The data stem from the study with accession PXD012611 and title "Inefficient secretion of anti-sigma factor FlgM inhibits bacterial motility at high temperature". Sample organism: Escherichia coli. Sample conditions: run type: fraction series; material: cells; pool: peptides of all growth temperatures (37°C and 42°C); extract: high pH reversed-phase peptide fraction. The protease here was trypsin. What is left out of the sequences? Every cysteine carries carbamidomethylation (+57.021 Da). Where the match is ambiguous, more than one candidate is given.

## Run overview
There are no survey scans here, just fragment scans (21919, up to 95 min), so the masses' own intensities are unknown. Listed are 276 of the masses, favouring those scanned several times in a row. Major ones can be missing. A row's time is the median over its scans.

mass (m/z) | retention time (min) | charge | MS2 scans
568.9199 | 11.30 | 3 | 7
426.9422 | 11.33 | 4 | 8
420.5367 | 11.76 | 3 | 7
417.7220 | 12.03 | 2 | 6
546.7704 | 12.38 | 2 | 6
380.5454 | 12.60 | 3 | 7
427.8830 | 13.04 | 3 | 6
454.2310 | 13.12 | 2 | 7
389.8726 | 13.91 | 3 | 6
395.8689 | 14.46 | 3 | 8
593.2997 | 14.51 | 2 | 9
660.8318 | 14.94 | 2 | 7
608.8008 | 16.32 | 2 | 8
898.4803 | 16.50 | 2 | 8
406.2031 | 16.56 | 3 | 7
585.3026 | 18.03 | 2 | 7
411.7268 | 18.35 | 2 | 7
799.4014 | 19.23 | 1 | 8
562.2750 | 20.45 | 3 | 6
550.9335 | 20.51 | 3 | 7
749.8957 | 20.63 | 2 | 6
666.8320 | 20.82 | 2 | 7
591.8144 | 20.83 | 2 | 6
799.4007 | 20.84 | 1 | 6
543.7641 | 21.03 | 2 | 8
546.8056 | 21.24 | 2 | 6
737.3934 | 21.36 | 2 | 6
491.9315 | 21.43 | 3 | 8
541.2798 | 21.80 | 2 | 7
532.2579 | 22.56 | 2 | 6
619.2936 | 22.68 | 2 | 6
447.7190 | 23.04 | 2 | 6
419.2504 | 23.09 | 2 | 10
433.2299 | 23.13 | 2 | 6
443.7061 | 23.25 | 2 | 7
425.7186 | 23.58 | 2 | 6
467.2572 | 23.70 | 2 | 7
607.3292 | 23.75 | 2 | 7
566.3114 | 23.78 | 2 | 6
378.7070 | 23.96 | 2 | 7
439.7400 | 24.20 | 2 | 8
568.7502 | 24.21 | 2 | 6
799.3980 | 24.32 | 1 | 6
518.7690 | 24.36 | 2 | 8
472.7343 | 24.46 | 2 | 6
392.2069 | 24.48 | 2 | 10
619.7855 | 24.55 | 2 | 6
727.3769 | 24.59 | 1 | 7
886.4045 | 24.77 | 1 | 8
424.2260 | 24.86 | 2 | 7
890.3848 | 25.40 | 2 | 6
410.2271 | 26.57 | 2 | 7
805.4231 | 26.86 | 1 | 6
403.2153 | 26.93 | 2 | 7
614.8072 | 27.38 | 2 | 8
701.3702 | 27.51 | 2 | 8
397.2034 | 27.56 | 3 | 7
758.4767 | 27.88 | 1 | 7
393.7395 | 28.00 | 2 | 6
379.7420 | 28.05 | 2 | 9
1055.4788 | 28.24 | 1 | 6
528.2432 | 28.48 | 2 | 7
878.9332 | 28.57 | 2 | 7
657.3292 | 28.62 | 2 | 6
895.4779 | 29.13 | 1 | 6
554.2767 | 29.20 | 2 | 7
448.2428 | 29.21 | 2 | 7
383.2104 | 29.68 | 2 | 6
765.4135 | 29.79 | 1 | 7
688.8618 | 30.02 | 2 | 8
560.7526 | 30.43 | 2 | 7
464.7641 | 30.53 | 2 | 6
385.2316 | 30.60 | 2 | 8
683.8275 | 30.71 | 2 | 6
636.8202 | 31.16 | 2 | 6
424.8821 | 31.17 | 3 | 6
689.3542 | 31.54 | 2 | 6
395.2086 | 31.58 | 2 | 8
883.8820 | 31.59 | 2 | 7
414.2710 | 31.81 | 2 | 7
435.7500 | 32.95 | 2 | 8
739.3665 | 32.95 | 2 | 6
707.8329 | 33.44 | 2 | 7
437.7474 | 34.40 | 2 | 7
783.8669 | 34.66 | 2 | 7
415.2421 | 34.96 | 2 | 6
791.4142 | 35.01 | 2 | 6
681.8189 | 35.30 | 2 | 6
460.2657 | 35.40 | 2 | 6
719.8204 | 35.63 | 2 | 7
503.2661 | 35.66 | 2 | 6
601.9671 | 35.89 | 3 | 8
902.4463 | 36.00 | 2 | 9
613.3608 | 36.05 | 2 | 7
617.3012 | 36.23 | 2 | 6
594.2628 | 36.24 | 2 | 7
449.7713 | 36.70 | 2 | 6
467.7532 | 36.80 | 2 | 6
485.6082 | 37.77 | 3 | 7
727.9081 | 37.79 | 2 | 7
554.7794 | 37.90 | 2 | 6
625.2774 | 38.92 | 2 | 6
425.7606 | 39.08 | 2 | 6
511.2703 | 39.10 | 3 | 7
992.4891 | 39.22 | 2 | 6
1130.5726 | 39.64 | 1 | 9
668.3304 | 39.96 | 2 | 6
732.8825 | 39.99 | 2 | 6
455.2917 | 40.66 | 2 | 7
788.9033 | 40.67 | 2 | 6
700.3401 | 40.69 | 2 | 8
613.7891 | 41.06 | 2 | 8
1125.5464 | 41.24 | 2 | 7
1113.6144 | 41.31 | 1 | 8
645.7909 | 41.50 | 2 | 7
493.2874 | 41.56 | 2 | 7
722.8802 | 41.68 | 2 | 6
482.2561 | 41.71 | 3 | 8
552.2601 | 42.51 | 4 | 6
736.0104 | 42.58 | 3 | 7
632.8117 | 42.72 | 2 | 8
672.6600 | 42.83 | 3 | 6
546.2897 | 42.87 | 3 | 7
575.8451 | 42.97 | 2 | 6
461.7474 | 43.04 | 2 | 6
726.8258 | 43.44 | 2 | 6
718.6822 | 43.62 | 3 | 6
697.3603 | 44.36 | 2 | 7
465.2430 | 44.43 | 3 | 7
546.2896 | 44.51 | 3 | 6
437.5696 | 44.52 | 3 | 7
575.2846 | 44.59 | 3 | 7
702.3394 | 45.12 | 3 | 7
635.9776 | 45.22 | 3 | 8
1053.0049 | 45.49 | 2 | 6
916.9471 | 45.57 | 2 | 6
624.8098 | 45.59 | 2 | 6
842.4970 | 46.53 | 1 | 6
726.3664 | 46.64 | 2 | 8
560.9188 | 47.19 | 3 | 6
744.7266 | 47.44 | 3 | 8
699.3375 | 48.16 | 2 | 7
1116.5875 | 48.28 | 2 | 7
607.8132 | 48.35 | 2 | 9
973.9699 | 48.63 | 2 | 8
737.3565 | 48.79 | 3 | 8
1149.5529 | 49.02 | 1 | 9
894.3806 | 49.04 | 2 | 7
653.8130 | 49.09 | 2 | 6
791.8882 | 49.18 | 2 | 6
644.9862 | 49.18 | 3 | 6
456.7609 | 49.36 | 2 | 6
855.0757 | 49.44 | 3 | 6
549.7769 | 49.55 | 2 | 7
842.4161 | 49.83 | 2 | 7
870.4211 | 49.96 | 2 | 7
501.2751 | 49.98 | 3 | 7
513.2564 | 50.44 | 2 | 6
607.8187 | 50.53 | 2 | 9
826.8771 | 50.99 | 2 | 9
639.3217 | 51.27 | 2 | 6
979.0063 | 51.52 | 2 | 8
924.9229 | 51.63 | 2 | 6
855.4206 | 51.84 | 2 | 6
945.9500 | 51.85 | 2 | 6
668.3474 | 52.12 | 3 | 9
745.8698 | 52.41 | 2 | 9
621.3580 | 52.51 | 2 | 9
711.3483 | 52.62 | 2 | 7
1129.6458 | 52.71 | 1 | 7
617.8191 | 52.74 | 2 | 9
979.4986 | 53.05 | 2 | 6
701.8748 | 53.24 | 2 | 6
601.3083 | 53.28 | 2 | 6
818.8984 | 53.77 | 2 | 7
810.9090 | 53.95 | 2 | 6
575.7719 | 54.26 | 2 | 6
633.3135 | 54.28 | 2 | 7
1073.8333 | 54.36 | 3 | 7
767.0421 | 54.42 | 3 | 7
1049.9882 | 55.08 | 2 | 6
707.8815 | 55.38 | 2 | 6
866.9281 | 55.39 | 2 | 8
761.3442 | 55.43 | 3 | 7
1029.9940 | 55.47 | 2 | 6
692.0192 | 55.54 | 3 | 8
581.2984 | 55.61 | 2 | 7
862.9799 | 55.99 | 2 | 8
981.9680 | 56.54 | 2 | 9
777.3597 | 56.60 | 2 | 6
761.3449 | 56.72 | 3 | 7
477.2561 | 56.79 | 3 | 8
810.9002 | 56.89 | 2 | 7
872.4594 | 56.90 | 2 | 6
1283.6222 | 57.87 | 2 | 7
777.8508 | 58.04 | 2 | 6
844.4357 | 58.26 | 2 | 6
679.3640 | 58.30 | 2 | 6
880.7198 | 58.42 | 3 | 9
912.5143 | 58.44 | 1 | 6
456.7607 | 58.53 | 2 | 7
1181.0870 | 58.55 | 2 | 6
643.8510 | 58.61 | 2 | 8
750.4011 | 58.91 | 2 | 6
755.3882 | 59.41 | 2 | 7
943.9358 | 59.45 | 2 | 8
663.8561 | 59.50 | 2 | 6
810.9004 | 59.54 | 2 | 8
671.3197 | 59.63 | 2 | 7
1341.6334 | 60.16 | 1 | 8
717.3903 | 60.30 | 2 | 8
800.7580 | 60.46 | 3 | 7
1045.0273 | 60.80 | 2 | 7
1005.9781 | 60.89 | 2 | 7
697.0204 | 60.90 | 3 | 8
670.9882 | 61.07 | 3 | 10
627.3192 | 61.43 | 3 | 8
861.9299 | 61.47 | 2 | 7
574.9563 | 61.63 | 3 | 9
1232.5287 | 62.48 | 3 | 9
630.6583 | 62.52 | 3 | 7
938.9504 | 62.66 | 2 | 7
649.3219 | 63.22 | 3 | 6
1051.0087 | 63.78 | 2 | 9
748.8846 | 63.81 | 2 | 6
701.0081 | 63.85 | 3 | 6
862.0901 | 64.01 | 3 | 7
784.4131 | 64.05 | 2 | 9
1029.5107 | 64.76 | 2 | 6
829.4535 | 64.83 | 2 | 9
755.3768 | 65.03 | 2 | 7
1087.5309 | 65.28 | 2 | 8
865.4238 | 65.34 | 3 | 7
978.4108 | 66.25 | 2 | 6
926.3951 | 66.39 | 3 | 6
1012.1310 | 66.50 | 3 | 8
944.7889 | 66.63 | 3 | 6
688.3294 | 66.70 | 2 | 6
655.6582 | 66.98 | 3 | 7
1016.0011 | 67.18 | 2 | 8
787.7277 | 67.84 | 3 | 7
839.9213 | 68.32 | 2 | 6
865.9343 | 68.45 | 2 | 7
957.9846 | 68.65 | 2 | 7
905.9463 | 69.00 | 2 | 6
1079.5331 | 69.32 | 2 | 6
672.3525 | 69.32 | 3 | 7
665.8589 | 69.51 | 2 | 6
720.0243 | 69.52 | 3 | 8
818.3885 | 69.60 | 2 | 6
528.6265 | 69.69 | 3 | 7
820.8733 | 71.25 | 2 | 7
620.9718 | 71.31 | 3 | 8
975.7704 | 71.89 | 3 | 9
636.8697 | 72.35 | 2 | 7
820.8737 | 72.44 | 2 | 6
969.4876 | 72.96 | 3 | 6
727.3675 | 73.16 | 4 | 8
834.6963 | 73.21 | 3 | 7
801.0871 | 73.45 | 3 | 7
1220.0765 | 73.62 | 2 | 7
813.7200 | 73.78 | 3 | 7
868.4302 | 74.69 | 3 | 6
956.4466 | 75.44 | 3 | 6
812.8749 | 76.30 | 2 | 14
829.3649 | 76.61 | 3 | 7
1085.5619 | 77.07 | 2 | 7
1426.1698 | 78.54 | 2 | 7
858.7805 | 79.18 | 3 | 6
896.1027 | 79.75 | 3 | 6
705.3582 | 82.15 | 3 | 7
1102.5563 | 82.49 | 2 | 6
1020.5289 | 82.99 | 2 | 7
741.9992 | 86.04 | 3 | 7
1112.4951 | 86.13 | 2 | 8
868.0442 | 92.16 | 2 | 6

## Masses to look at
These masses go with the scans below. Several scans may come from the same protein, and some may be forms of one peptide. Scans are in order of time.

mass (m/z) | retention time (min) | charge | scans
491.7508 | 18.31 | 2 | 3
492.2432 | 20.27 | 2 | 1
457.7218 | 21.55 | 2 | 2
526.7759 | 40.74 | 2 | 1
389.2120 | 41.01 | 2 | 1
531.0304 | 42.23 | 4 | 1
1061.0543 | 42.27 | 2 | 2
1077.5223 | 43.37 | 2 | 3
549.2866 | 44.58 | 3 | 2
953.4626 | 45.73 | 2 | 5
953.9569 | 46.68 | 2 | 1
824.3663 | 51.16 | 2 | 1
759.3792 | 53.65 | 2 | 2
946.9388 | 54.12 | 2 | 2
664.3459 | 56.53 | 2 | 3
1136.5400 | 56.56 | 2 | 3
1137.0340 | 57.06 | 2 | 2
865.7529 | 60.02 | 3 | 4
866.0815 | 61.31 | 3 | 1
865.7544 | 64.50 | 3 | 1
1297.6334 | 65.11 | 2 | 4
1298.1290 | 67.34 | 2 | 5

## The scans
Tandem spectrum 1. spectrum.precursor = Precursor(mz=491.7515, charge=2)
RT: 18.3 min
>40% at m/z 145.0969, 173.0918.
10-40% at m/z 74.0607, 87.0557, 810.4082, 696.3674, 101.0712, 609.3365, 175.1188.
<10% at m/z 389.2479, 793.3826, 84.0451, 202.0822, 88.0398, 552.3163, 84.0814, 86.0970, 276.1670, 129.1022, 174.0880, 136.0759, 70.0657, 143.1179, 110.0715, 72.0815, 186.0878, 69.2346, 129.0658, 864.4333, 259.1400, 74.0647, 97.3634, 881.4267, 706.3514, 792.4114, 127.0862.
Candidate sequences:
* TANSGYLTR 0.99
From: DNA-directed RNA polymerase subunit beta' (rpoC, P0A8T8)
Interpreted peaks: [(74.0607, "a1"), (86.0970, "imm L/I"), (87.0557, "imm N"), (136.0759, "imm Y"), (145.0969, "a2"), (173.0918, "b2"), (174.0880, "NS-CO internal"), (175.1188, "y1"), (186.0878, "AN internal"), (202.0822, "NS internal"), (259.1400, "a3"), (276.1670, "y2"), (389.2479, "y3"), (552.3163, "y4"), (609.3365, "y5"), (696.3674, "y6"), (793.3826, "y7-NH3"), (810.4082, "y7")]

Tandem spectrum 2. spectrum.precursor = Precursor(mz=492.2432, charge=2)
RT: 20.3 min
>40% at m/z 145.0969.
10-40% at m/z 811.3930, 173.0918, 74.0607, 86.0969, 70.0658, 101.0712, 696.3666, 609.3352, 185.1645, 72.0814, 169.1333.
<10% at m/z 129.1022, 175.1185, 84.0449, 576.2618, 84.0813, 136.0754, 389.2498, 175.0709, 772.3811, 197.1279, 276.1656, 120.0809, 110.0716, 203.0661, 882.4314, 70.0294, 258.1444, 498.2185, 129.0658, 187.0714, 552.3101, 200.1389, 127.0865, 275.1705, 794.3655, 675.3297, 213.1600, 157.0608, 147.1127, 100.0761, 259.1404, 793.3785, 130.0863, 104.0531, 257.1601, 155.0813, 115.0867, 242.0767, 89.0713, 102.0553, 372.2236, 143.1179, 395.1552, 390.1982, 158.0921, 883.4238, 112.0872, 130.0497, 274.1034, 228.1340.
Relative to scan 1, this peptide measures about 0.98 Da heavier. Shared peaks include that scan's b2, y1, y2, y3, y4, y5 and y6. Shifted by that mass: that scan's y7 to 811.3930.
Candidate sequences:
* TAN[Deamidated]SGYLTR 0.99
From: DNA-directed RNA polymerase subunit beta' (rpoC, P0A8T8)
Interpreted peaks: [(74.0607, "a1"), (86.0969, "imm L/I"), (112.0872, "imm R-NH3"), (136.0754, "imm Y"), (145.0969, "a2"), (155.0813, "b2-H2O"), (158.0921, "y1-NH3"), (173.0918, "b2"), (175.0709, "N[Deamidated]S-CO internal"), (175.1185, "y1"), (187.0714, "AN[Deamidated] internal"), (203.0661, "N[Deamidated]S internal"), (259.1404, "y2-NH3"), (274.1034, "AN[Deamidated]S internal"), (276.1656, "y2"), (372.2236, "y3-NH3"), (389.2498, "y3"), (552.3101, "y4"), (609.3352, "y5"), (696.3666, "y6"), (793.3785, "y7-H2O"), (794.3655, "y7-NH3"), (811.3930, "y7"), (882.4314, "y8")]

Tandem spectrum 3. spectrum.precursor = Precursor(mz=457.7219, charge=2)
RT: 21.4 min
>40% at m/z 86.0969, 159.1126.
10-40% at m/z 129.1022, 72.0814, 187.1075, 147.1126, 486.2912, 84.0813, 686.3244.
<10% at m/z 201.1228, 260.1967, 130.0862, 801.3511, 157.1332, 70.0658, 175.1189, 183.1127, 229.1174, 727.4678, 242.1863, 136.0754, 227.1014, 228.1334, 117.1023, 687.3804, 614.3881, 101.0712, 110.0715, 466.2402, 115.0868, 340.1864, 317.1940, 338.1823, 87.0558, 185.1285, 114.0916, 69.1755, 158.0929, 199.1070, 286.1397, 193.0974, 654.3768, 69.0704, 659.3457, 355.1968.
Candidate sequences:
* LDGYQYR 0.99
From: Uncharacterized ABC transporter ATP-binding protein YadG (yadG, P36879)
Interpreted peaks: [(86.0969, "imm L/I"), (101.0712, "imm Q"), (136.0754, "imm Y"), (158.0929, "y1-NH3"), (175.1189, "y1"), (201.1228, "a2"), (229.1174, "b2"), (286.1397, "b3"), (338.1823, "y2"), (466.2402, "y3"), (686.3244, "y5"), (801.3511, "y6")]

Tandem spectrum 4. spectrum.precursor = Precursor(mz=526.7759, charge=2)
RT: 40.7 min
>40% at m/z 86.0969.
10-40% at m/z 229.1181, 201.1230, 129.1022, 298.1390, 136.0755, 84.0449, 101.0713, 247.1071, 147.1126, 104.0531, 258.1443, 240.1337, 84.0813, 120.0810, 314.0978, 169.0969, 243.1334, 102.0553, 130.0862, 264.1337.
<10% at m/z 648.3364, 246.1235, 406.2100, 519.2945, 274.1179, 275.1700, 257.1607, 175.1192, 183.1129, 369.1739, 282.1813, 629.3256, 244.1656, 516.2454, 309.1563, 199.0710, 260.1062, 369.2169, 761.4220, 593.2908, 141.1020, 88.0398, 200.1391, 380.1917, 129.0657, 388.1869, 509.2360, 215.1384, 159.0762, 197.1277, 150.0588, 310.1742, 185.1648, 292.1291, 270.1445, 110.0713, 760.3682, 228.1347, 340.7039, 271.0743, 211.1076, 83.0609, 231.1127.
Candidate sequences:
* QYLELMQK 0.99
From: Thymidylate synthase (thyA, P0A886)
Interpreted peaks: [(84.0449, "imm E-H2O"), (84.0813, "imm K-NH3"), (86.0969, "imm L/I"), (101.0713, "a1"), (102.0553, "imm E"), (104.0531, "imm M"), (129.1022, "y1-H2O"), (130.0862, "y1-NH3"), (136.0755, "imm Y"), (147.1126, "y1"), (215.1384, "LE-CO internal"), (243.1334, "LE internal"), (257.1607, "y2-H2O"), (258.1443, "y2-NH3"), (260.1062, "MQ internal"), (264.1337, "a2"), (274.1179, "b2-H2O"), (275.1700, "y2"), (292.1291, "b2"), (388.1869, "b3-NH3"), (406.2100, "y3"), (516.2454, "b4-H2O"), (519.2945, "y4"), (629.3256, "b5-H2O"), (648.3364, "y5"), (760.3682, "b6-H2O"), (761.4220, "y6")]

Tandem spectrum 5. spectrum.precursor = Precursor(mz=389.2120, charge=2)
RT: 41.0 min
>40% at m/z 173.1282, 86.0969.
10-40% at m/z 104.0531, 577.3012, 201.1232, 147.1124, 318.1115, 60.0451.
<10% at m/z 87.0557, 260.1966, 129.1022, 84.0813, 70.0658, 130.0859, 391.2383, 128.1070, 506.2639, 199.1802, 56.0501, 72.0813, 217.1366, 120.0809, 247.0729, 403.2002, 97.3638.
Candidate sequences:
* SLADMIK 0.99
From: DNA-directed RNA polymerase subunit beta' (rpoC, P0A8T8)
Interpreted peaks: [(60.0451, "a1"), (84.0813, "imm K-NH3"), (86.0969, "imm L/I"), (104.0531, "imm M"), (129.1022, "y1-H2O"), (130.0859, "y1-NH3"), (147.1124, "y1"), (173.1282, "a2"), (201.1232, "b2"), (247.0729, "DM internal"), (260.1966, "y2"), (318.1115, "ADM internal"), (391.2383, "y3"), (506.2639, "y4"), (577.3012, "y5")]

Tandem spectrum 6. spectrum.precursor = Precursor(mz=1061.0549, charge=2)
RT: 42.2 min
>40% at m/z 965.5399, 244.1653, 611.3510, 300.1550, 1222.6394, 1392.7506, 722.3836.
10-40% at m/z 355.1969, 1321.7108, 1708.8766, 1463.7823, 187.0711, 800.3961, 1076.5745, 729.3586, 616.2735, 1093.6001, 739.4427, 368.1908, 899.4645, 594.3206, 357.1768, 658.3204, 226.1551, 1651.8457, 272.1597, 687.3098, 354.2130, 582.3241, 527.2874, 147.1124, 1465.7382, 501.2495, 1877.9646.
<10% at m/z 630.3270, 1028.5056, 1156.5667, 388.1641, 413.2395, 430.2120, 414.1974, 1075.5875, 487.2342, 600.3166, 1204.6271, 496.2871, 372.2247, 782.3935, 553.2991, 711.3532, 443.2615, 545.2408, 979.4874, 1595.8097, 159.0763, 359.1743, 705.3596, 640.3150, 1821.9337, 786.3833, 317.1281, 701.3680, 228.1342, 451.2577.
Candidate sequences:
* GEILGGMAAVEQPEKPAAQPK 0.99
From: Small ribosomal subunit protein uS3 (rpsC, P0A7V5)
Interpreted peaks: [(147.1124, "y1"), (159.0763, "a2"), (187.0711, "b2"), (226.1551, "y2-H2O"), (228.1342, "LGG internal"), (244.1653, "y2"), (272.1597, "a3"), (300.1550, "b3"), (317.1281, "GGMA internal"), (354.2130, "y3-H2O"), (355.1969, "y3-NH3"), (357.1768, "VEQ internal"), (359.1743, "LGGM internal"), (368.1908, "PAAQ internal"), (372.2247, "y3"), (413.2395, "b4"), (443.2615, "y4"), (527.2874, "b6"), (594.3206, "y6-NH3"), (611.3510, "y6"), (630.3270, "a7"), (640.3150, "b7-H2O"), (658.3204, "b7"), (701.3680, "a8"), (711.3532, "b8-H2O"), (729.3586, "b8"), (739.4427, "y7"), (800.3961, "b9"), (899.4645, "b10"), (965.5399, "y9"), (979.4874, "b20-NH3++"), (1028.5056, "b11"), (1075.5875, "y10-H2O"), (1076.5745, "y10-NH3"), (1093.6001, "y10"), (1156.5667, "b12"), (1204.6271, "y11-H2O"), (1222.6394, "y11"), (1321.7108, "y12"), (1392.7506, "y13"), (1463.7823, "y14"), (1651.8457, "y16"), (1708.8766, "y17")]

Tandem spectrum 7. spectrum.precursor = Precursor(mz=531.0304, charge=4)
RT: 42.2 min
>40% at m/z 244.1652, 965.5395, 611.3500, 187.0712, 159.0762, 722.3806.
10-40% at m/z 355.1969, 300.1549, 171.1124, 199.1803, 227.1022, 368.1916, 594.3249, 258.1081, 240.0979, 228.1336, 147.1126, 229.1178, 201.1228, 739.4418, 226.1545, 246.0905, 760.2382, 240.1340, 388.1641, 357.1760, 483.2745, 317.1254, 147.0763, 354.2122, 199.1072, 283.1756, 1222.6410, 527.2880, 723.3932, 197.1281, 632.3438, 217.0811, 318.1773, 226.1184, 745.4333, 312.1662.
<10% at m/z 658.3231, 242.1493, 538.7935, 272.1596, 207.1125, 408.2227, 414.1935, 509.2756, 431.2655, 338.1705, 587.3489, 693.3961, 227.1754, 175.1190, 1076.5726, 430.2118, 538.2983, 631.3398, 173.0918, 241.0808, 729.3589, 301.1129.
The same neutral mass as scan 6, in a different charge state and at about the same time. The peaks in common include that scan's b7, b8, y1, y2, y6, y7, y9 and y11.
Candidate sequences:
* GEILGGMAAVEQPEKPAAQPK 0.99
From: Small ribosomal subunit protein uS3 (rpsC, P0A7V5)
Interpreted peaks: [(147.1126, "y1"), (159.0762, "a2"), (171.1124, "LG internal"), (187.0712, "b2"), (199.1072, "PE-CO internal"), (199.1803, "IL-CO internal"), (201.1228, "VE-CO internal"), (226.1184, "QP internal"), (226.1545, "y2-H2O"), (227.1022, "PE internal"), (227.1754, "IL internal"), (228.1336, "LGG internal"), (229.1178, "VE internal"), (240.0979, "EQ-H2O internal"), (240.1340, "PAA internal"), (242.1493, "AAV internal"), (244.1652, "y2"), (246.0905, "GGM internal"), (258.1081, "EQ internal"), (272.1596, "a3"), (300.1549, "b3"), (317.1254, "GGMA internal"), (354.2122, "y3-H2O"), (355.1969, "y3-NH3"), (357.1760, "VEQ internal"), (368.1916, "PAAQ internal"), (408.2227, "y11+++"), (483.2745, "y9++"), (509.2756, "b6-H2O"), (538.2983, "y10-H2O++"), (538.7935, "y10-NH3++"), (594.3249, "y6-NH3"), (611.3500, "y6"), (658.3231, "b7"), (723.3932, "y14-H2O++"), (729.3589, "b8"), (739.4418, "y7"), (965.5395, "y9"), (1076.5726, "y10-NH3"), (1222.6410, "y11")]

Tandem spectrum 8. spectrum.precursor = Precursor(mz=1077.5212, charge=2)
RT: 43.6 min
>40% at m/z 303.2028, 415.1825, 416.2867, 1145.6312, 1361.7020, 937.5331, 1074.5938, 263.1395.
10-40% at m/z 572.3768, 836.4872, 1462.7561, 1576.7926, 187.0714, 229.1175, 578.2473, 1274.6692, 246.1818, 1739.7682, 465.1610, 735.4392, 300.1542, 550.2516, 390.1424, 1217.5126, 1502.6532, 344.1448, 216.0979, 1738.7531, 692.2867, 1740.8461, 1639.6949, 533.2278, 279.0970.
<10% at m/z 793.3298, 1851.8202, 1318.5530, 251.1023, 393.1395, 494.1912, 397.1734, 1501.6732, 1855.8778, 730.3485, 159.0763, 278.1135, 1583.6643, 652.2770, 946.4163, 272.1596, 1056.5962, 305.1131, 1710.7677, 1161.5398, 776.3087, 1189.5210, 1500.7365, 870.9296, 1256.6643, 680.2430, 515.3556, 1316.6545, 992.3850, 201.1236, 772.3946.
Candidate sequences:
* ADIDYNTSEAHTTYGVIGVK 0.99
From: Small ribosomal subunit protein uS3 (rpsC, P0A7V5)
Interpreted peaks: [(159.0763, "a2"), (187.0714, "b2"), (201.1236, "DI-CO internal"), (216.0979, "NT internal"), (229.1175, "DI internal"), (246.1818, "y2"), (251.1023, "DY-CO internal"), (272.1596, "a3"), (278.1135, "YN internal"), (279.0970, "DY internal"), (300.1542, "b3"), (303.2028, "y3"), (344.1448, "DID internal"), (393.1395, "DYN internal"), (397.1734, "b4-H2O"), (415.1825, "b4"), (416.2867, "y4"), (494.1912, "DYNT internal"), (515.3556, "y5"), (550.2516, "a5"), (572.3768, "y6"), (578.2473, "b5"), (692.2867, "b6"), (735.4392, "y7"), (776.3087, "b7-NH3"), (793.3298, "b7"), (836.4872, "y8"), (937.5331, "y9"), (946.4163, "b18-NH3++"), (992.3850, "b9-NH3"), (1056.5962, "y10-H2O"), (1074.5938, "y10"), (1145.6312, "y11"), (1217.5126, "b11"), (1256.6643, "y12-H2O"), (1274.6692, "y12"), (1318.5530, "b12"), (1361.7020, "y13"), (1462.7561, "y14"), (1576.7926, "y15"), (1639.6949, "b15"), (1710.7677, "a16"), (1738.7531, "b16"), (1739.7682, "b16 13C"), (1851.8202, "b17")]

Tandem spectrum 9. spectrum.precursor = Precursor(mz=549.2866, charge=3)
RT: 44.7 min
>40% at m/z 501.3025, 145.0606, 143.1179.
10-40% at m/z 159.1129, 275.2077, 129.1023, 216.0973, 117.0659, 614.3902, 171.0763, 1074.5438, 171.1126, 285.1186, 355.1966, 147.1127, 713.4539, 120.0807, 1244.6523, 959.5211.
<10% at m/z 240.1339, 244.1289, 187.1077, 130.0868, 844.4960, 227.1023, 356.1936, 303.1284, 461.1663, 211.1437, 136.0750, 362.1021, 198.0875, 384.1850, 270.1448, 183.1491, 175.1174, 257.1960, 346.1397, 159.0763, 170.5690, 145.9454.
Candidate sequences:
* SGASVGIDDMVIPEKK 0.99
From: DNA-directed RNA polymerase subunit beta' (rpoC, P0A8T8)
Interpreted peaks: [(117.0659, "a2"), (129.1023, "y1-H2O"), (130.0868, "y1-NH3"), (143.1179, "GI-CO internal"), (145.0606, "b2"), (147.1127, "y1"), (159.0763, "AS internal"), (159.1129, "SV-CO internal"), (171.1126, "GI internal"), (183.1491, "IP-CO internal"), (187.1077, "SV internal"), (198.0875, "b3-H2O"), (211.1437, "IP internal"), (216.0973, "b3"), (227.1023, "PE internal"), (244.1289, "SVG internal"), (257.1960, "y2-H2O"), (275.2077, "y2"), (285.1186, "b4-H2O"), (303.1284, "b4"), (346.1397, "DMV internal"), (355.1966, "PEK internal"), (362.1021, "DDM internal"), (384.1850, "b5-H2O"), (461.1663, "DDMV internal"), (501.3025, "y4"), (614.3902, "y5"), (713.4539, "y6"), (844.4960, "y7"), (959.5211, "y8"), (1074.5438, "y9"), (1244.6523, "y11")]

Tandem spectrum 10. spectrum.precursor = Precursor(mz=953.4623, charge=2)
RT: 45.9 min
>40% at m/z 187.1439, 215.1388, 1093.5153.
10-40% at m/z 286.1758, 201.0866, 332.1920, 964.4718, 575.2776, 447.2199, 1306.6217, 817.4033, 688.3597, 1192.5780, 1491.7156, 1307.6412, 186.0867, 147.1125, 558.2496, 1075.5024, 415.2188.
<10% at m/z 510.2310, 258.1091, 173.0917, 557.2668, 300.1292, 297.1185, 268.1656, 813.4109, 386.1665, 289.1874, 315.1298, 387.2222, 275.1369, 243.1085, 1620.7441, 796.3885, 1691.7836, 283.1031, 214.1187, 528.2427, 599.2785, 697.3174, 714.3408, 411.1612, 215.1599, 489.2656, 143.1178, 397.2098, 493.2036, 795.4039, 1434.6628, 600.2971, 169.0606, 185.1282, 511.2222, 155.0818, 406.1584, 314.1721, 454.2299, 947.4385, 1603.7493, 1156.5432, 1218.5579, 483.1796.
Candidate sequences:
* TLAEGQNVEFEIQDGQK 0.99
From: Cold shock-like protein CspC (cspC, P0A9Y8)
Interpreted peaks: [(147.1125, "y1"), (173.0917, "AE-CO internal"), (185.1282, "LA internal"), (186.0867, "GQ internal"), (187.1439, "a2"), (201.0866, "AE internal"), (214.1187, "NV internal"), (215.1388, "b2"), (243.1085, "QN internal"), (258.1091, "AEG internal"), (268.1656, "b3-H2O"), (286.1758, "b3"), (297.1185, "EGQ-H2O internal"), (300.1292, "GQN internal"), (314.1721, "LAE internal"), (315.1298, "EGQ internal"), (332.1920, "y3"), (386.1665, "AEGQ internal"), (387.2222, "a4"), (397.2098, "b4-H2O"), (406.1584, "EFE internal"), (415.2188, "b4"), (447.2199, "y4"), (454.2299, "b5-H2O"), (557.2668, "y5-H2O"), (558.2496, "y5-NH3"), (575.2776, "y5"), (600.2971, "b6"), (688.3597, "y6"), (697.3174, "b7-NH3"), (714.3408, "b7"), (795.4039, "b8-H2O"), (796.3885, "b8-NH3"), (813.4109, "b8"), (817.4033, "y7"), (947.4385, "y8-NH3"), (964.4718, "y8"), (1075.5024, "y9-H2O"), (1093.5153, "y9"), (1192.5780, "y10"), (1218.5579, "b11"), (1306.6217, "y11"), (1491.7156, "y13"), (1620.7441, "y14"), (1691.7836, "y15")]

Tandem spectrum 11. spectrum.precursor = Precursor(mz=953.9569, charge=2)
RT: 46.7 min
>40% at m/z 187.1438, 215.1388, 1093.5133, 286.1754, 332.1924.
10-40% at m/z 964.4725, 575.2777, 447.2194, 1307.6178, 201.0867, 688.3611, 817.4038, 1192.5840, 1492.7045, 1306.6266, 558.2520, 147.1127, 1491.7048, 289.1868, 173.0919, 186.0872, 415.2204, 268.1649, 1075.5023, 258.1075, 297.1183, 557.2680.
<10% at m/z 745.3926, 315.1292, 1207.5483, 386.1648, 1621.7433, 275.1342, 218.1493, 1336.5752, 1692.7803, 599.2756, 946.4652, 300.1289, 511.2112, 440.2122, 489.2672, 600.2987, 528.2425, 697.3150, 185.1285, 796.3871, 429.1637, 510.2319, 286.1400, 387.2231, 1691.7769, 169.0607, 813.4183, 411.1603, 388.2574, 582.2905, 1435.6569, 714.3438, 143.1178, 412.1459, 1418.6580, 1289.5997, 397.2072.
Candidate sequences:
* TLAEGQNVEFEIQDGQK via the M+1 peak 0.75
* TLAEGQN[Deamidated]VEFEIQDGQK 0.15
A deamidated peptide is hard to tell from a heavier isotope of the unmodified one.
From: Cold shock-like protein CspC (cspC, P0A9Y8)
Interpreted peaks for the leading candidate: [(147.1127, "y1"), (173.0919, "AE-CO internal"), (185.1285, "LA internal"), (186.0872, "GQ internal"), (187.1438, "a2"), (201.0867, "AE internal"), (215.1388, "b2"), (258.1075, "AEG internal"), (268.1649, "b3-H2O"), (286.1754, "b3"), (297.1183, "EGQ-H2O internal"), (300.1289, "GQN internal"), (315.1292, "EGQ internal"), (332.1924, "y3"), (386.1648, "AEGQ internal"), (387.2231, "a4"), (397.2072, "b4-H2O"), (415.2204, "b4"), (447.2194, "y4"), (557.2680, "y5-H2O"), (558.2520, "y5-NH3"), (575.2777, "y5"), (582.2905, "b6-H2O"), (600.2987, "b6"), (688.3611, "y6"), (697.3150, "b7-NH3"), (714.3438, "b7"), (796.3871, "b8-NH3"), (817.4038, "y7"), (946.4652, "y8-H2O"), (964.4725, "y8"), (1075.5023, "y9-H2O"), (1093.5133, "y9"), (1192.5840, "y10"), (1289.5997, "y11-NH3"), (1306.6266, "y11"), (1491.7048, "y13"), (1492.7045, "y13 13C"), (1691.7769, "y15"), (1692.7803, "y15 13C")]

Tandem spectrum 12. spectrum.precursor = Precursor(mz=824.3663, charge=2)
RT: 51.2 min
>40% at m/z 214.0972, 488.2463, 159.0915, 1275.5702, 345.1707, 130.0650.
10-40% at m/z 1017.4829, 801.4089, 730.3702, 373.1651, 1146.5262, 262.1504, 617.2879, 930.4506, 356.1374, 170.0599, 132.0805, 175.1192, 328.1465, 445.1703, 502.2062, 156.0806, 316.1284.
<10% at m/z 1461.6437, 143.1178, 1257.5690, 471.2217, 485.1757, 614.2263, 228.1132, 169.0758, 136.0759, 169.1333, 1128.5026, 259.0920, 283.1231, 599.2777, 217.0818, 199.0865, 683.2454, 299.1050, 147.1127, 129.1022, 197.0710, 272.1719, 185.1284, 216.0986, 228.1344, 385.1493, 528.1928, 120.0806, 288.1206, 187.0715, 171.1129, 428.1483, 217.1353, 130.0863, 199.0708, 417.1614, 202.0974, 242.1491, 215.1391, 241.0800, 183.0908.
Candidate sequences:
* WWEESEALEPESR 0.99
From: 5-oxoprolinase subunit B (pxpB, P0AAV5)
Interpreted peaks: [(159.0915, "imm W"), (175.1192, "y1"), (185.1284, "AL internal"), (199.0708, "ES-H2O internal"), (217.0818, "ES internal"), (241.0800, "EE-H2O internal"), (259.0920, "EE internal"), (262.1504, "y2"), (288.1206, "SEA internal"), (316.1284, "WE internal"), (345.1707, "a2"), (373.1651, "b2"), (417.1614, "ESEA internal"), (445.1703, "WEE internal"), (471.2217, "y4-NH3"), (488.2463, "y4"), (502.2062, "b3"), (599.2777, "y5-H2O"), (617.2879, "y5"), (730.3702, "y6"), (801.4089, "y7"), (930.4506, "y8"), (1017.4829, "y9"), (1146.5262, "y10"), (1275.5702, "y11"), (1461.6437, "y12")]

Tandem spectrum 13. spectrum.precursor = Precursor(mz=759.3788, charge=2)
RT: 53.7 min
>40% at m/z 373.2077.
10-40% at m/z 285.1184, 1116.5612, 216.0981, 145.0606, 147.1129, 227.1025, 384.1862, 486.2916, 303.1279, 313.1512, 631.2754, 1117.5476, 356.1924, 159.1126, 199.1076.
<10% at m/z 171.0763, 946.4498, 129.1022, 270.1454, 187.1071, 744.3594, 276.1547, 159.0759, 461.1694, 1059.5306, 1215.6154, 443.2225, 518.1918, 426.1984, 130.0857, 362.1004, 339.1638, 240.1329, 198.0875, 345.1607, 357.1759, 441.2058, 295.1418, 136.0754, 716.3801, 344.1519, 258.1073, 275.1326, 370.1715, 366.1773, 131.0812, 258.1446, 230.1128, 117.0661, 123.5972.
Compared with scan 9, this peptide measures about 128.09 Da lighter. Shared peaks include scan 9's b2, b3, b4 and y1. Moved by the same mass: scan 9's y4 to 373.2077 (y3 here), y5 to 486.2916 (y4 here), y9 to 946.4498 (y8 here), y11 to 1116.5612 (y10 here).
Candidate sequences:
* SGASVGIDDMVIPEK 0.99
From: DNA-directed RNA polymerase subunit beta' (rpoC, P0A8T8)
Interpreted peaks: [(117.0661, "a2"), (129.1022, "y1-H2O"), (130.0857, "y1-NH3"), (131.0812, "AS-CO internal"), (145.0606, "b2"), (147.1129, "y1"), (159.0759, "AS internal"), (159.1126, "SV-CO internal"), (187.1071, "SV internal"), (198.0875, "b3-H2O"), (199.1076, "PE-CO internal"), (216.0981, "b3"), (227.1025, "PE internal"), (258.1446, "y2-H2O"), (275.1326, "a4"), (276.1547, "y2"), (285.1184, "b4-H2O"), (303.1279, "b4"), (362.1004, "DDM internal"), (373.2077, "y3"), (384.1862, "b5-H2O"), (441.2058, "b6-H2O"), (461.1694, "DDMV internal"), (486.2916, "y4"), (946.4498, "y8"), (1059.5306, "y9"), (1116.5612, "y10"), (1215.6154, "y11")]

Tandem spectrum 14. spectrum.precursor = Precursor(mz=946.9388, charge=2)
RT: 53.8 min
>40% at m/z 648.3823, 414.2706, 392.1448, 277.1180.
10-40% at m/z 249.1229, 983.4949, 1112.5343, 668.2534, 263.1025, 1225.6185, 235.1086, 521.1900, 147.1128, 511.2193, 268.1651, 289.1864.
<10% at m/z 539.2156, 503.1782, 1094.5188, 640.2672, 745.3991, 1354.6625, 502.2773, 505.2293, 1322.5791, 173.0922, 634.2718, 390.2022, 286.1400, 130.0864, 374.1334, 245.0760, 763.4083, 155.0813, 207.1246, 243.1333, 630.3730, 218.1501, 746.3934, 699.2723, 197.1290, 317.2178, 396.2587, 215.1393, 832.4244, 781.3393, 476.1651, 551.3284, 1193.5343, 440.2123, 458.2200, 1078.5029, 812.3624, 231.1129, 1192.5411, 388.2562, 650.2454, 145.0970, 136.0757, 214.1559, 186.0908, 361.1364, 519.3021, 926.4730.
Candidate sequences:
* FEDFEIEGYDPHPGIK 0.99
From: Thymidylate synthase (thyA, P0A886)
Interpreted peaks: [(130.0864, "y1-NH3"), (136.0757, "imm Y"), (147.1128, "y1"), (155.0813, "PG internal"), (215.1393, "EI-CO internal"), (235.1086, "DF-CO internal"), (243.1333, "EI internal"), (245.0760, "ED internal"), (249.1229, "a2"), (263.1025, "DF internal"), (268.1651, "PGI internal"), (277.1180, "b2"), (317.2178, "y3"), (374.1334, "b3-H2O"), (390.2022, "FEI internal"), (392.1448, "b3"), (396.2587, "y4-H2O"), (414.2706, "y4"), (502.2773, "PHPGI internal"), (505.2293, "DFEI internal"), (511.2193, "a4"), (521.1900, "EDFE internal"), (539.2156, "b4"), (551.3284, "y5"), (648.3823, "y6"), (650.2454, "b5-H2O"), (668.2534, "b5"), (745.3991, "y7-H2O"), (763.4083, "y7"), (781.3393, "b6"), (926.4730, "y8"), (983.4949, "y9"), (1094.5188, "y10-H2O"), (1112.5343, "y10"), (1225.6185, "y11"), (1354.6625, "y12")]

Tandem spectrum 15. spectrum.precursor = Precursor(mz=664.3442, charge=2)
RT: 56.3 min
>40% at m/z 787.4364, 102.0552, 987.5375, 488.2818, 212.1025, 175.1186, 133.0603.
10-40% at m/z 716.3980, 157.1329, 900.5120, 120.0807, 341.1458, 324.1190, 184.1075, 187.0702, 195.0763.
Candidate sequences:
* NPESLALDAIER 0.99
From: 5-oxoprolinase subunit B (pxpB, P0AAV5)
Interpreted peaks: [(102.0552, "imm E"), (175.1186, "y1"), (184.1075, "a2"), (187.0702, "DA internal"), (195.0763, "b2-NH3"), (212.1025, "b2"), (324.1190, "b3-NH3"), (341.1458, "b3"), (488.2818, "y4"), (716.3980, "y6"), (787.4364, "y7"), (900.5120, "y8"), (987.5375, "y9")]

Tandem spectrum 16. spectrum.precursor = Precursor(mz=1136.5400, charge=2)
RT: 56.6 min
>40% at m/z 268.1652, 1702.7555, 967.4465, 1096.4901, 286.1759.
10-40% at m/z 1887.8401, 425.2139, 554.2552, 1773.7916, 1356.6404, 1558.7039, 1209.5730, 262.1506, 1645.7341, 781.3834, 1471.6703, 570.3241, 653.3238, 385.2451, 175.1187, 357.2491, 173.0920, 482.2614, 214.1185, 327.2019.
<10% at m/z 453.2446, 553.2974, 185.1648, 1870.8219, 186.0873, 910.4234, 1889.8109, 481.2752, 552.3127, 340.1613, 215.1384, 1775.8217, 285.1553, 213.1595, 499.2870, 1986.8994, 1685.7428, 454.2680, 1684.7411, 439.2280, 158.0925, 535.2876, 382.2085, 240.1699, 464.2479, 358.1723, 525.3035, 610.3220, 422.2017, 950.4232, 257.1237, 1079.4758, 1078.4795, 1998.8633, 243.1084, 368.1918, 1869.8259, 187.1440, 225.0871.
Candidate sequences:
* ATIVNAGSSDFLEGEQVEYSR 0.99
From: DNA-directed RNA polymerase subunit beta' (rpoC, P0A8T8)
Interpreted peaks: [(158.0925, "y1-NH3"), (173.0920, "b2"), (175.1187, "y1"), (185.1648, "IV-CO internal"), (186.0873, "NA internal"), (187.1440, "TI-CO internal"), (213.1595, "IV internal"), (214.1185, "VN internal"), (215.1384, "TI internal"), (243.1084, "NAG internal"), (262.1506, "y2"), (268.1652, "b3-H2O"), (285.1553, "VNA internal"), (286.1759, "b3"), (327.2019, "IVN internal"), (357.2491, "a4"), (385.2451, "b4"), (425.2139, "y3"), (481.2752, "b5-H2O"), (482.2614, "b5-NH3"), (499.2870, "b5"), (552.3127, "b6-H2O"), (553.2974, "b6-NH3"), (554.2552, "y4"), (570.3241, "b6"), (610.3220, "b7-NH3"), (653.3238, "y5"), (781.3834, "y6"), (910.4234, "y7"), (950.4232, "y8-NH3"), (967.4465, "y8"), (1078.4795, "y9-H2O"), (1079.4758, "y9-H2O 13C"), (1096.4901, "y9"), (1209.5730, "y10"), (1356.6404, "y11"), (1471.6703, "y12"), (1558.7039, "y13"), (1645.7341, "y14"), (1684.7411, "y15-H2O"), (1685.7428, "y15-H2O 13C"), (1702.7555, "y15"), (1773.7916, "y16"), (1869.8259, "y17-H2O"), (1870.8219, "y17-NH3"), (1887.8401, "y17"), (1986.8994, "y18")]

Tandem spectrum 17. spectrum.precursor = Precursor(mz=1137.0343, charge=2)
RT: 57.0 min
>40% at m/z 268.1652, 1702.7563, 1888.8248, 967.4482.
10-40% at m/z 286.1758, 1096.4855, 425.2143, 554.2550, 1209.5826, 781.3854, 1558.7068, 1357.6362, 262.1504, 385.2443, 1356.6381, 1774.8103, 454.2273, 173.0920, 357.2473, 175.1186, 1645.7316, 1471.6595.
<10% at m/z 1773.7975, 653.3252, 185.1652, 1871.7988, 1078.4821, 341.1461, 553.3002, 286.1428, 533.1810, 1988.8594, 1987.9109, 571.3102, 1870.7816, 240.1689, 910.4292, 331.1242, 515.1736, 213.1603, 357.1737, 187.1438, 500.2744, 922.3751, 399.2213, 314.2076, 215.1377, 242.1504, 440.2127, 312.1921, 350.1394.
Compared with scan 16, this peptide measures about 0.99 Da heavier. Recurring here: that scan's y9, y10, y11, y12, y13, y14, y15 and y16. Shifted by that mass: that scan's b5 to 500.2744, b6 to 571.3102, y17 to 1888.8248, y18 to 1987.9109.
Candidate sequences:
* ATIVN[Deamidated]AGSSDFLEGEQVEYSR 0.99
From: DNA-directed RNA polymerase subunit beta' (rpoC, P0A8T8)
Interpreted peaks: [(173.0920, "b2"), (175.1186, "y1"), (185.1652, "IV-CO internal"), (187.1438, "TI-CO internal"), (213.1603, "IV internal"), (215.1377, "TI internal"), (262.1504, "y2"), (268.1652, "b3-H2O"), (286.1758, "b3"), (314.2076, "TIV internal"), (331.1242, "N[Deamidated]AGS internal"), (357.1737, "EQV internal"), (357.2473, "a4"), (385.2443, "b4"), (399.2213, "IVN[Deamidated]A internal"), (425.2143, "y3"), (500.2744, "b5"), (553.3002, "b6-H2O"), (554.2550, "y4"), (571.3102, "b6"), (653.3252, "y5"), (781.3854, "y6"), (910.4292, "y7"), (967.4482, "y8"), (1078.4821, "y9-H2O"), (1096.4855, "y9"), (1209.5826, "y10"), (1356.6381, "y11"), (1357.6362, "y11 13C"), (1471.6595, "y12"), (1558.7068, "y13"), (1645.7316, "y14"), (1702.7563, "y15"), (1773.7975, "y16"), (1774.8103, "y16 13C"), (1870.7816, "y17-H2O"), (1871.7988, "y17-NH3"), (1888.8248, "y17"), (1987.9109, "y18")]

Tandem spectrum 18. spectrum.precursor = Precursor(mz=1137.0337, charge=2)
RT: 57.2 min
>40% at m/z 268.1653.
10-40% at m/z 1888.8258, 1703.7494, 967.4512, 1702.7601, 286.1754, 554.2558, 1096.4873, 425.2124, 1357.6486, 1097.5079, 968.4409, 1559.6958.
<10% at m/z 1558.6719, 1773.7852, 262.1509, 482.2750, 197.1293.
Candidate sequences:
* ATIVN[Deamidated]AGSSDFLEGEQVEYSR 0.35
* ATIVNAGSSDFLEGEQ[Deamidated]VEYSR 0.05
The site of the modification is ambiguous.
From: DNA-directed RNA polymerase subunit beta' (rpoC, P0A8T8), if the peptide is right
Interpreted peaks for the leading candidate: [(262.1509, "y2"), (268.1653, "b3-H2O"), (286.1754, "b3"), (425.2124, "y3"), (554.2558, "y4"), (967.4512, "y8"), (1096.4873, "y9"), (1702.7601, "y15"), (1703.7494, "y15 13C"), (1773.7852, "y16"), (1888.8258, "y17")]

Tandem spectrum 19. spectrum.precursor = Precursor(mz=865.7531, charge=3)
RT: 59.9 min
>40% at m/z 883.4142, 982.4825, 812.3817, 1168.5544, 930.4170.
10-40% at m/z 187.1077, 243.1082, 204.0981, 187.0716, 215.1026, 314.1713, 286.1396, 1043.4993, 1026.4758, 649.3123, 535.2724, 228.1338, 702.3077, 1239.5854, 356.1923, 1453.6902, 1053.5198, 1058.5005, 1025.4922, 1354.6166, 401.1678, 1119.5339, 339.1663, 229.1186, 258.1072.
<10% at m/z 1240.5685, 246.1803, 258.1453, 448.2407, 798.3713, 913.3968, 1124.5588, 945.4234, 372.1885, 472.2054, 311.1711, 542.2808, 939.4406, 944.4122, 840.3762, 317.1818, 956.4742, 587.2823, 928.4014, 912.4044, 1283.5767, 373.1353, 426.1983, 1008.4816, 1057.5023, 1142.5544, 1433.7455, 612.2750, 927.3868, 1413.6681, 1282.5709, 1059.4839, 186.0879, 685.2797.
Candidate sequences:
* SVANSQDIDLVVDAN[Deamidated]AVAYNSSDVK 0.99
From: Chaperone protein Skp (skp, P0AEU9)
Interpreted peaks: [(186.0879, "AN internal"), (187.0716, "DA internal"), (187.1077, "b2"), (215.1026, "VD internal"), (229.1186, "DI internal"), (246.1803, "y2"), (258.1072, "AN[Deamidated]A internal"), (258.1453, "b3"), (286.1396, "VDA internal"), (314.1713, "VVD internal"), (372.1885, "b4"), (373.1353, "DAN[Deamidated]A internal"), (401.1678, "VDAN[Deamidated] internal"), (448.2407, "y4"), (472.2054, "QDID internal"), (535.2724, "y5"), (587.2823, "b6"), (649.3123, "y6"), (685.2797, "b7-NH3"), (702.3077, "b7"), (798.3713, "b8-NH3"), (812.3817, "y7"), (883.4142, "y8"), (912.4044, "b9-H2O"), (913.3968, "b9-NH3"), (930.4170, "b9"), (982.4825, "y9"), (1025.4922, "b10-H2O"), (1026.4758, "b10-NH3"), (1043.4993, "b10"), (1053.5198, "y10"), (1124.5588, "b11-H2O"), (1142.5544, "b11"), (1168.5544, "y11"), (1239.5854, "y12"), (1354.6166, "y13"), (1453.6902, "y14")]

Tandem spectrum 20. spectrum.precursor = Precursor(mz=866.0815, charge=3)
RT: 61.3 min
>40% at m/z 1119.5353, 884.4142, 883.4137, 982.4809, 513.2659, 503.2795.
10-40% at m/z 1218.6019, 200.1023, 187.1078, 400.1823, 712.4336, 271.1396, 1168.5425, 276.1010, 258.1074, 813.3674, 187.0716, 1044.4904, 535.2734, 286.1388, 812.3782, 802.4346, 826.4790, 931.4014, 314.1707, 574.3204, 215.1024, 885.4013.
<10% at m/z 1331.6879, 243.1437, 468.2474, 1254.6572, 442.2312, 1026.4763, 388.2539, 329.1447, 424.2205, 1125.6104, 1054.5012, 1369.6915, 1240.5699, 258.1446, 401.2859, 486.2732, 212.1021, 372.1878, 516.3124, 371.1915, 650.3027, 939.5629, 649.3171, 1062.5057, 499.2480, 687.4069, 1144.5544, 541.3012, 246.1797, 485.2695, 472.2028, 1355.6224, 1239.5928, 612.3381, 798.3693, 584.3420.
Against scan 19, this peptide measures about 0.99 Da heavier. The peaks in common include that scan's y2, y5, y6, y7, y8, y9, y11 and y12. Moved by the same mass: scan 19's b9 to 931.4014, b10 to 1044.4904.
Candidate sequences:
* SVANSQ[Deamidated]DIDLVVDAN[Deamidated]AVAYNSSDVK 0.60
* SVAN[Deamidated]SQDIDLVVDAN[Deamidated]AVAYNSSDVK 0.30
The site of the modification is ambiguous.
From: Chaperone protein Skp (skp, P0AEU9)
Interpreted peaks for the leading candidate: [(187.1078, "b2"), (246.1797, "y2"), (258.1074, "AN[Deamidated]A internal"), (258.1446, "b3"), (286.1388, "VDA internal"), (314.1707, "VVD internal"), (372.1878, "b4"), (535.2734, "y5"), (649.3171, "y6"), (798.3693, "b8-H2O"), (812.3782, "y7"), (883.4137, "y8"), (884.4142, "y8 13C"), (931.4014, "b9"), (982.4809, "y9"), (1026.4763, "b10-H2O"), (1044.4904, "b10"), (1168.5425, "y11"), (1239.5928, "y12")]

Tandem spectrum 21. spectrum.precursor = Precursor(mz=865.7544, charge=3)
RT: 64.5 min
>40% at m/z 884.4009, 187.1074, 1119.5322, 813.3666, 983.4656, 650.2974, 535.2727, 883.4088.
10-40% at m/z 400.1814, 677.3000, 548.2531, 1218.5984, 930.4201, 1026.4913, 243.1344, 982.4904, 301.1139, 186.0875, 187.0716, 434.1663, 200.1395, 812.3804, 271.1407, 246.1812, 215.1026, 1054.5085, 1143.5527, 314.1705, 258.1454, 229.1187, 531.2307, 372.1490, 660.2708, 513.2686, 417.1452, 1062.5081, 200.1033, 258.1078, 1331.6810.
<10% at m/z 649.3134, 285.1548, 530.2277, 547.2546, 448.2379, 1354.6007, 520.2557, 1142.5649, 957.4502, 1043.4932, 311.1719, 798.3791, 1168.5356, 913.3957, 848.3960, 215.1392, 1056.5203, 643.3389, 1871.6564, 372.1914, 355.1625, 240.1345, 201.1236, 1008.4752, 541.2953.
The same precursor as scan 19, but 5 min later. A modification may sit on another residue here, which would move the fragments between the two sites. Recurring here: that scan's b9, b10, b11, y2, y4, y5, y11 and y13.
Candidate sequences:
* SVANSQDIDLVVDANAVAYN[Deamidated]SSDVK 0.98
From: Chaperone protein Skp (skp, P0AEU9)
Interpreted peaks: [(186.0875, "AN internal"), (187.0716, "DA internal"), (187.1074, "b2"), (201.1236, "DI-CO internal"), (215.1026, "VD internal"), (229.1187, "DI internal"), (240.1345, "b3-H2O"), (246.1812, "y2"), (258.1454, "b3"), (285.1548, "VAN internal"), (301.1139, "DAN internal"), (314.1705, "VVD internal"), (355.1625, "b4-NH3"), (372.1490, "DANA internal"), (372.1914, "b4"), (400.1814, "VDAN internal"), (448.2379, "y4"), (535.2727, "y5"), (650.2974, "y6"), (813.3666, "y7"), (884.4009, "y8"), (913.3957, "b9-NH3"), (930.4201, "b9"), (983.4656, "y9"), (1026.4913, "b10-NH3"), (1043.4932, "b10"), (1054.5085, "y10"), (1142.5649, "b11"), (1168.5356, "y11"), (1354.6007, "y13")]

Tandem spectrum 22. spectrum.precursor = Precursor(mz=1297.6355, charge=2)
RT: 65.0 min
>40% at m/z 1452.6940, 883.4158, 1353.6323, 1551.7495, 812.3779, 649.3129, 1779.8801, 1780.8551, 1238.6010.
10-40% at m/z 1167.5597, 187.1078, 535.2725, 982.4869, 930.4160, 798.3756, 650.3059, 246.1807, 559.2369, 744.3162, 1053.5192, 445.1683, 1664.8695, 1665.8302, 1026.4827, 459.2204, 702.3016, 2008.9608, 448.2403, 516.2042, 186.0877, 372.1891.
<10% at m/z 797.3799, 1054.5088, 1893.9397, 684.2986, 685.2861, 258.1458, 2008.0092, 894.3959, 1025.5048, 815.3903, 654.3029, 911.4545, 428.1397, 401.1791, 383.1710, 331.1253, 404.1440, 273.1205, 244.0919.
Against scan 19, the neutral mass is about 0.98 Da lighter. Shared peaks include that scan's y2, y4, y5, y6, y7, y8, y9 and y10. Moved by the same mass: that scan's y11 to 1167.5597, y12 to 1238.6010, y13 to 1353.6323, y14 to 1452.6940.
Candidate sequences:
* SVANSQDIDLVVDANAVAYNSSDVK 0.99
From: Chaperone protein Skp (skp, P0AEU9)
Interpreted peaks: [(186.0877, "AN internal"), (187.1078, "b2"), (244.0919, "QD internal"), (246.1807, "y2"), (258.1458, "b3"), (273.1205, "ANS internal"), (331.1253, "SQD internal"), (372.1891, "b4"), (401.1791, "ANSQ internal"), (404.1440, "NSSD internal"), (445.1683, "NSQD internal"), (448.2403, "y4"), (459.2204, "b5"), (535.2725, "y5"), (649.3129, "y6"), (684.2986, "b7-H2O"), (685.2861, "b7-NH3"), (702.3016, "b7"), (797.3799, "b8-H2O"), (812.3779, "y7"), (815.3903, "b8"), (883.4158, "y8"), (930.4160, "b9"), (982.4869, "y9"), (1026.4827, "b10-NH3"), (1053.5192, "y10"), (1167.5597, "y11"), (1238.6010, "y12"), (1353.6323, "y13"), (1452.6940, "y14"), (1551.7495, "y15"), (1664.8695, "y16"), (1779.8801, "y17"), (2008.0092, "y19")]

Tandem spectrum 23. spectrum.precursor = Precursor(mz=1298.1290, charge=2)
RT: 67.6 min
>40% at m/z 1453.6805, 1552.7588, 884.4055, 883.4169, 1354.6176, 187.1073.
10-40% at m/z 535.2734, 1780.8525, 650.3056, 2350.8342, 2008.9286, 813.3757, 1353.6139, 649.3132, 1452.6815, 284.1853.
Same neutral mass as scan 21, at another charge, but 3 min later. The peaks in common include scan 21's b2, y5, y6, y7, y8 and y13.
Candidate sequences:
* SVANSQDIDLVVDANAVAYN[Deamidated]SSDVK 0.85
From: Chaperone protein Skp (skp, P0AEU9)
Interpreted peaks: [(187.1073, "b2"), (535.2734, "y5"), (650.3056, "y6"), (813.3757, "y7"), (884.4055, "y8"), (1354.6176, "y13"), (1453.6805, "y14"), (1552.7588, "y15"), (1780.8525, "y17")]

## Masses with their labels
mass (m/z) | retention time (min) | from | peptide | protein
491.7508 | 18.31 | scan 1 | TANSGYLTR | rpoC
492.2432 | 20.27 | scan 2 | TAN[Deamidated]SGYLTR | rpoC
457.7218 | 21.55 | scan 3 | LDGYQYR | yadG
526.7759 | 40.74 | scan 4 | QYLELMQK | thyA
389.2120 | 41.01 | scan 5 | SLADMIK | rpoC
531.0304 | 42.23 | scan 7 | GEILGGMAAVEQPEKPAAQPK | rpsC
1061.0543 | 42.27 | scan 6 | GEILGGMAAVEQPEKPAAQPK | rpsC
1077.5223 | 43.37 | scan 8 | ADIDYNTSEAHTTYGVIGVK | rpsC
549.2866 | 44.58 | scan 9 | SGASVGIDDMVIPEKK | rpoC
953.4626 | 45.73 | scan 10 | TLAEGQNVEFEIQDGQK | cspC
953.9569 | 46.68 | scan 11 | TLAEGQNVEFEIQDGQK via the M+1 peak (uncertain) | cspC
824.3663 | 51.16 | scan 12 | WWEESEALEPESR | pxpB
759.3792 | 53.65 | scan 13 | SGASVGIDDMVIPEK | rpoC
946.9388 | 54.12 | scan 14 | FEDFEIEGYDPHPGIK | thyA
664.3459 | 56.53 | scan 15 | NPESLALDAIER | pxpB
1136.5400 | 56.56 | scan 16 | ATIVNAGSSDFLEGEQVEYSR | rpoC
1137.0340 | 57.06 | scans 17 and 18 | ATIVN[Deamidated]AGSSDFLEGEQVEYSR | rpoC
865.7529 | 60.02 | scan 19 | SVANSQDIDLVVDAN[Deamidated]AVAYNSSDVK | skp
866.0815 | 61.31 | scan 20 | SVANSQ[Deamidated]DIDLVVDAN[Deamidated]AVAYNSSDVK (site uncertain) | skp
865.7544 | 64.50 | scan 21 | SVANSQDIDLVVDANAVAYN[Deamidated]SSDVK | skp
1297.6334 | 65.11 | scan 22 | SVANSQDIDLVVDANAVAYNSSDVK | skp
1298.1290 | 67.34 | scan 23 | SVANSQDIDLVVDANAVAYN[Deamidated]SSDVK | skp

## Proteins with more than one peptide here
- Scans 1, 2, 5, 9, 13, 16 and 17: 5 peptides of DNA-directed RNA polymerase subunit beta' (rpoC, P0A8T8). These scans cover residues 326-332, 635-650, 790-798 and 1264-1284 of its 1407 residues. Scan 18 may belong here too.
- Scans 4 and 14: 2 peptides of Thymidylate synthase (thyA, P0A886). These scans cover residues 3-10 and 244-259 of its 264 residues.
- Scans 6, 7 and 8: 2 peptides of Small ribosomal subunit protein uS3 (rpsC, P0A7V5). These scans cover residues 180-199 and 205-225 of its 233 residues.
- Scans 12 and 15: 2 peptides of 5-oxoprolinase subunit B (pxpB, P0AAV5). These scans cover residues 59-70 and 74-86 of its 218 residues.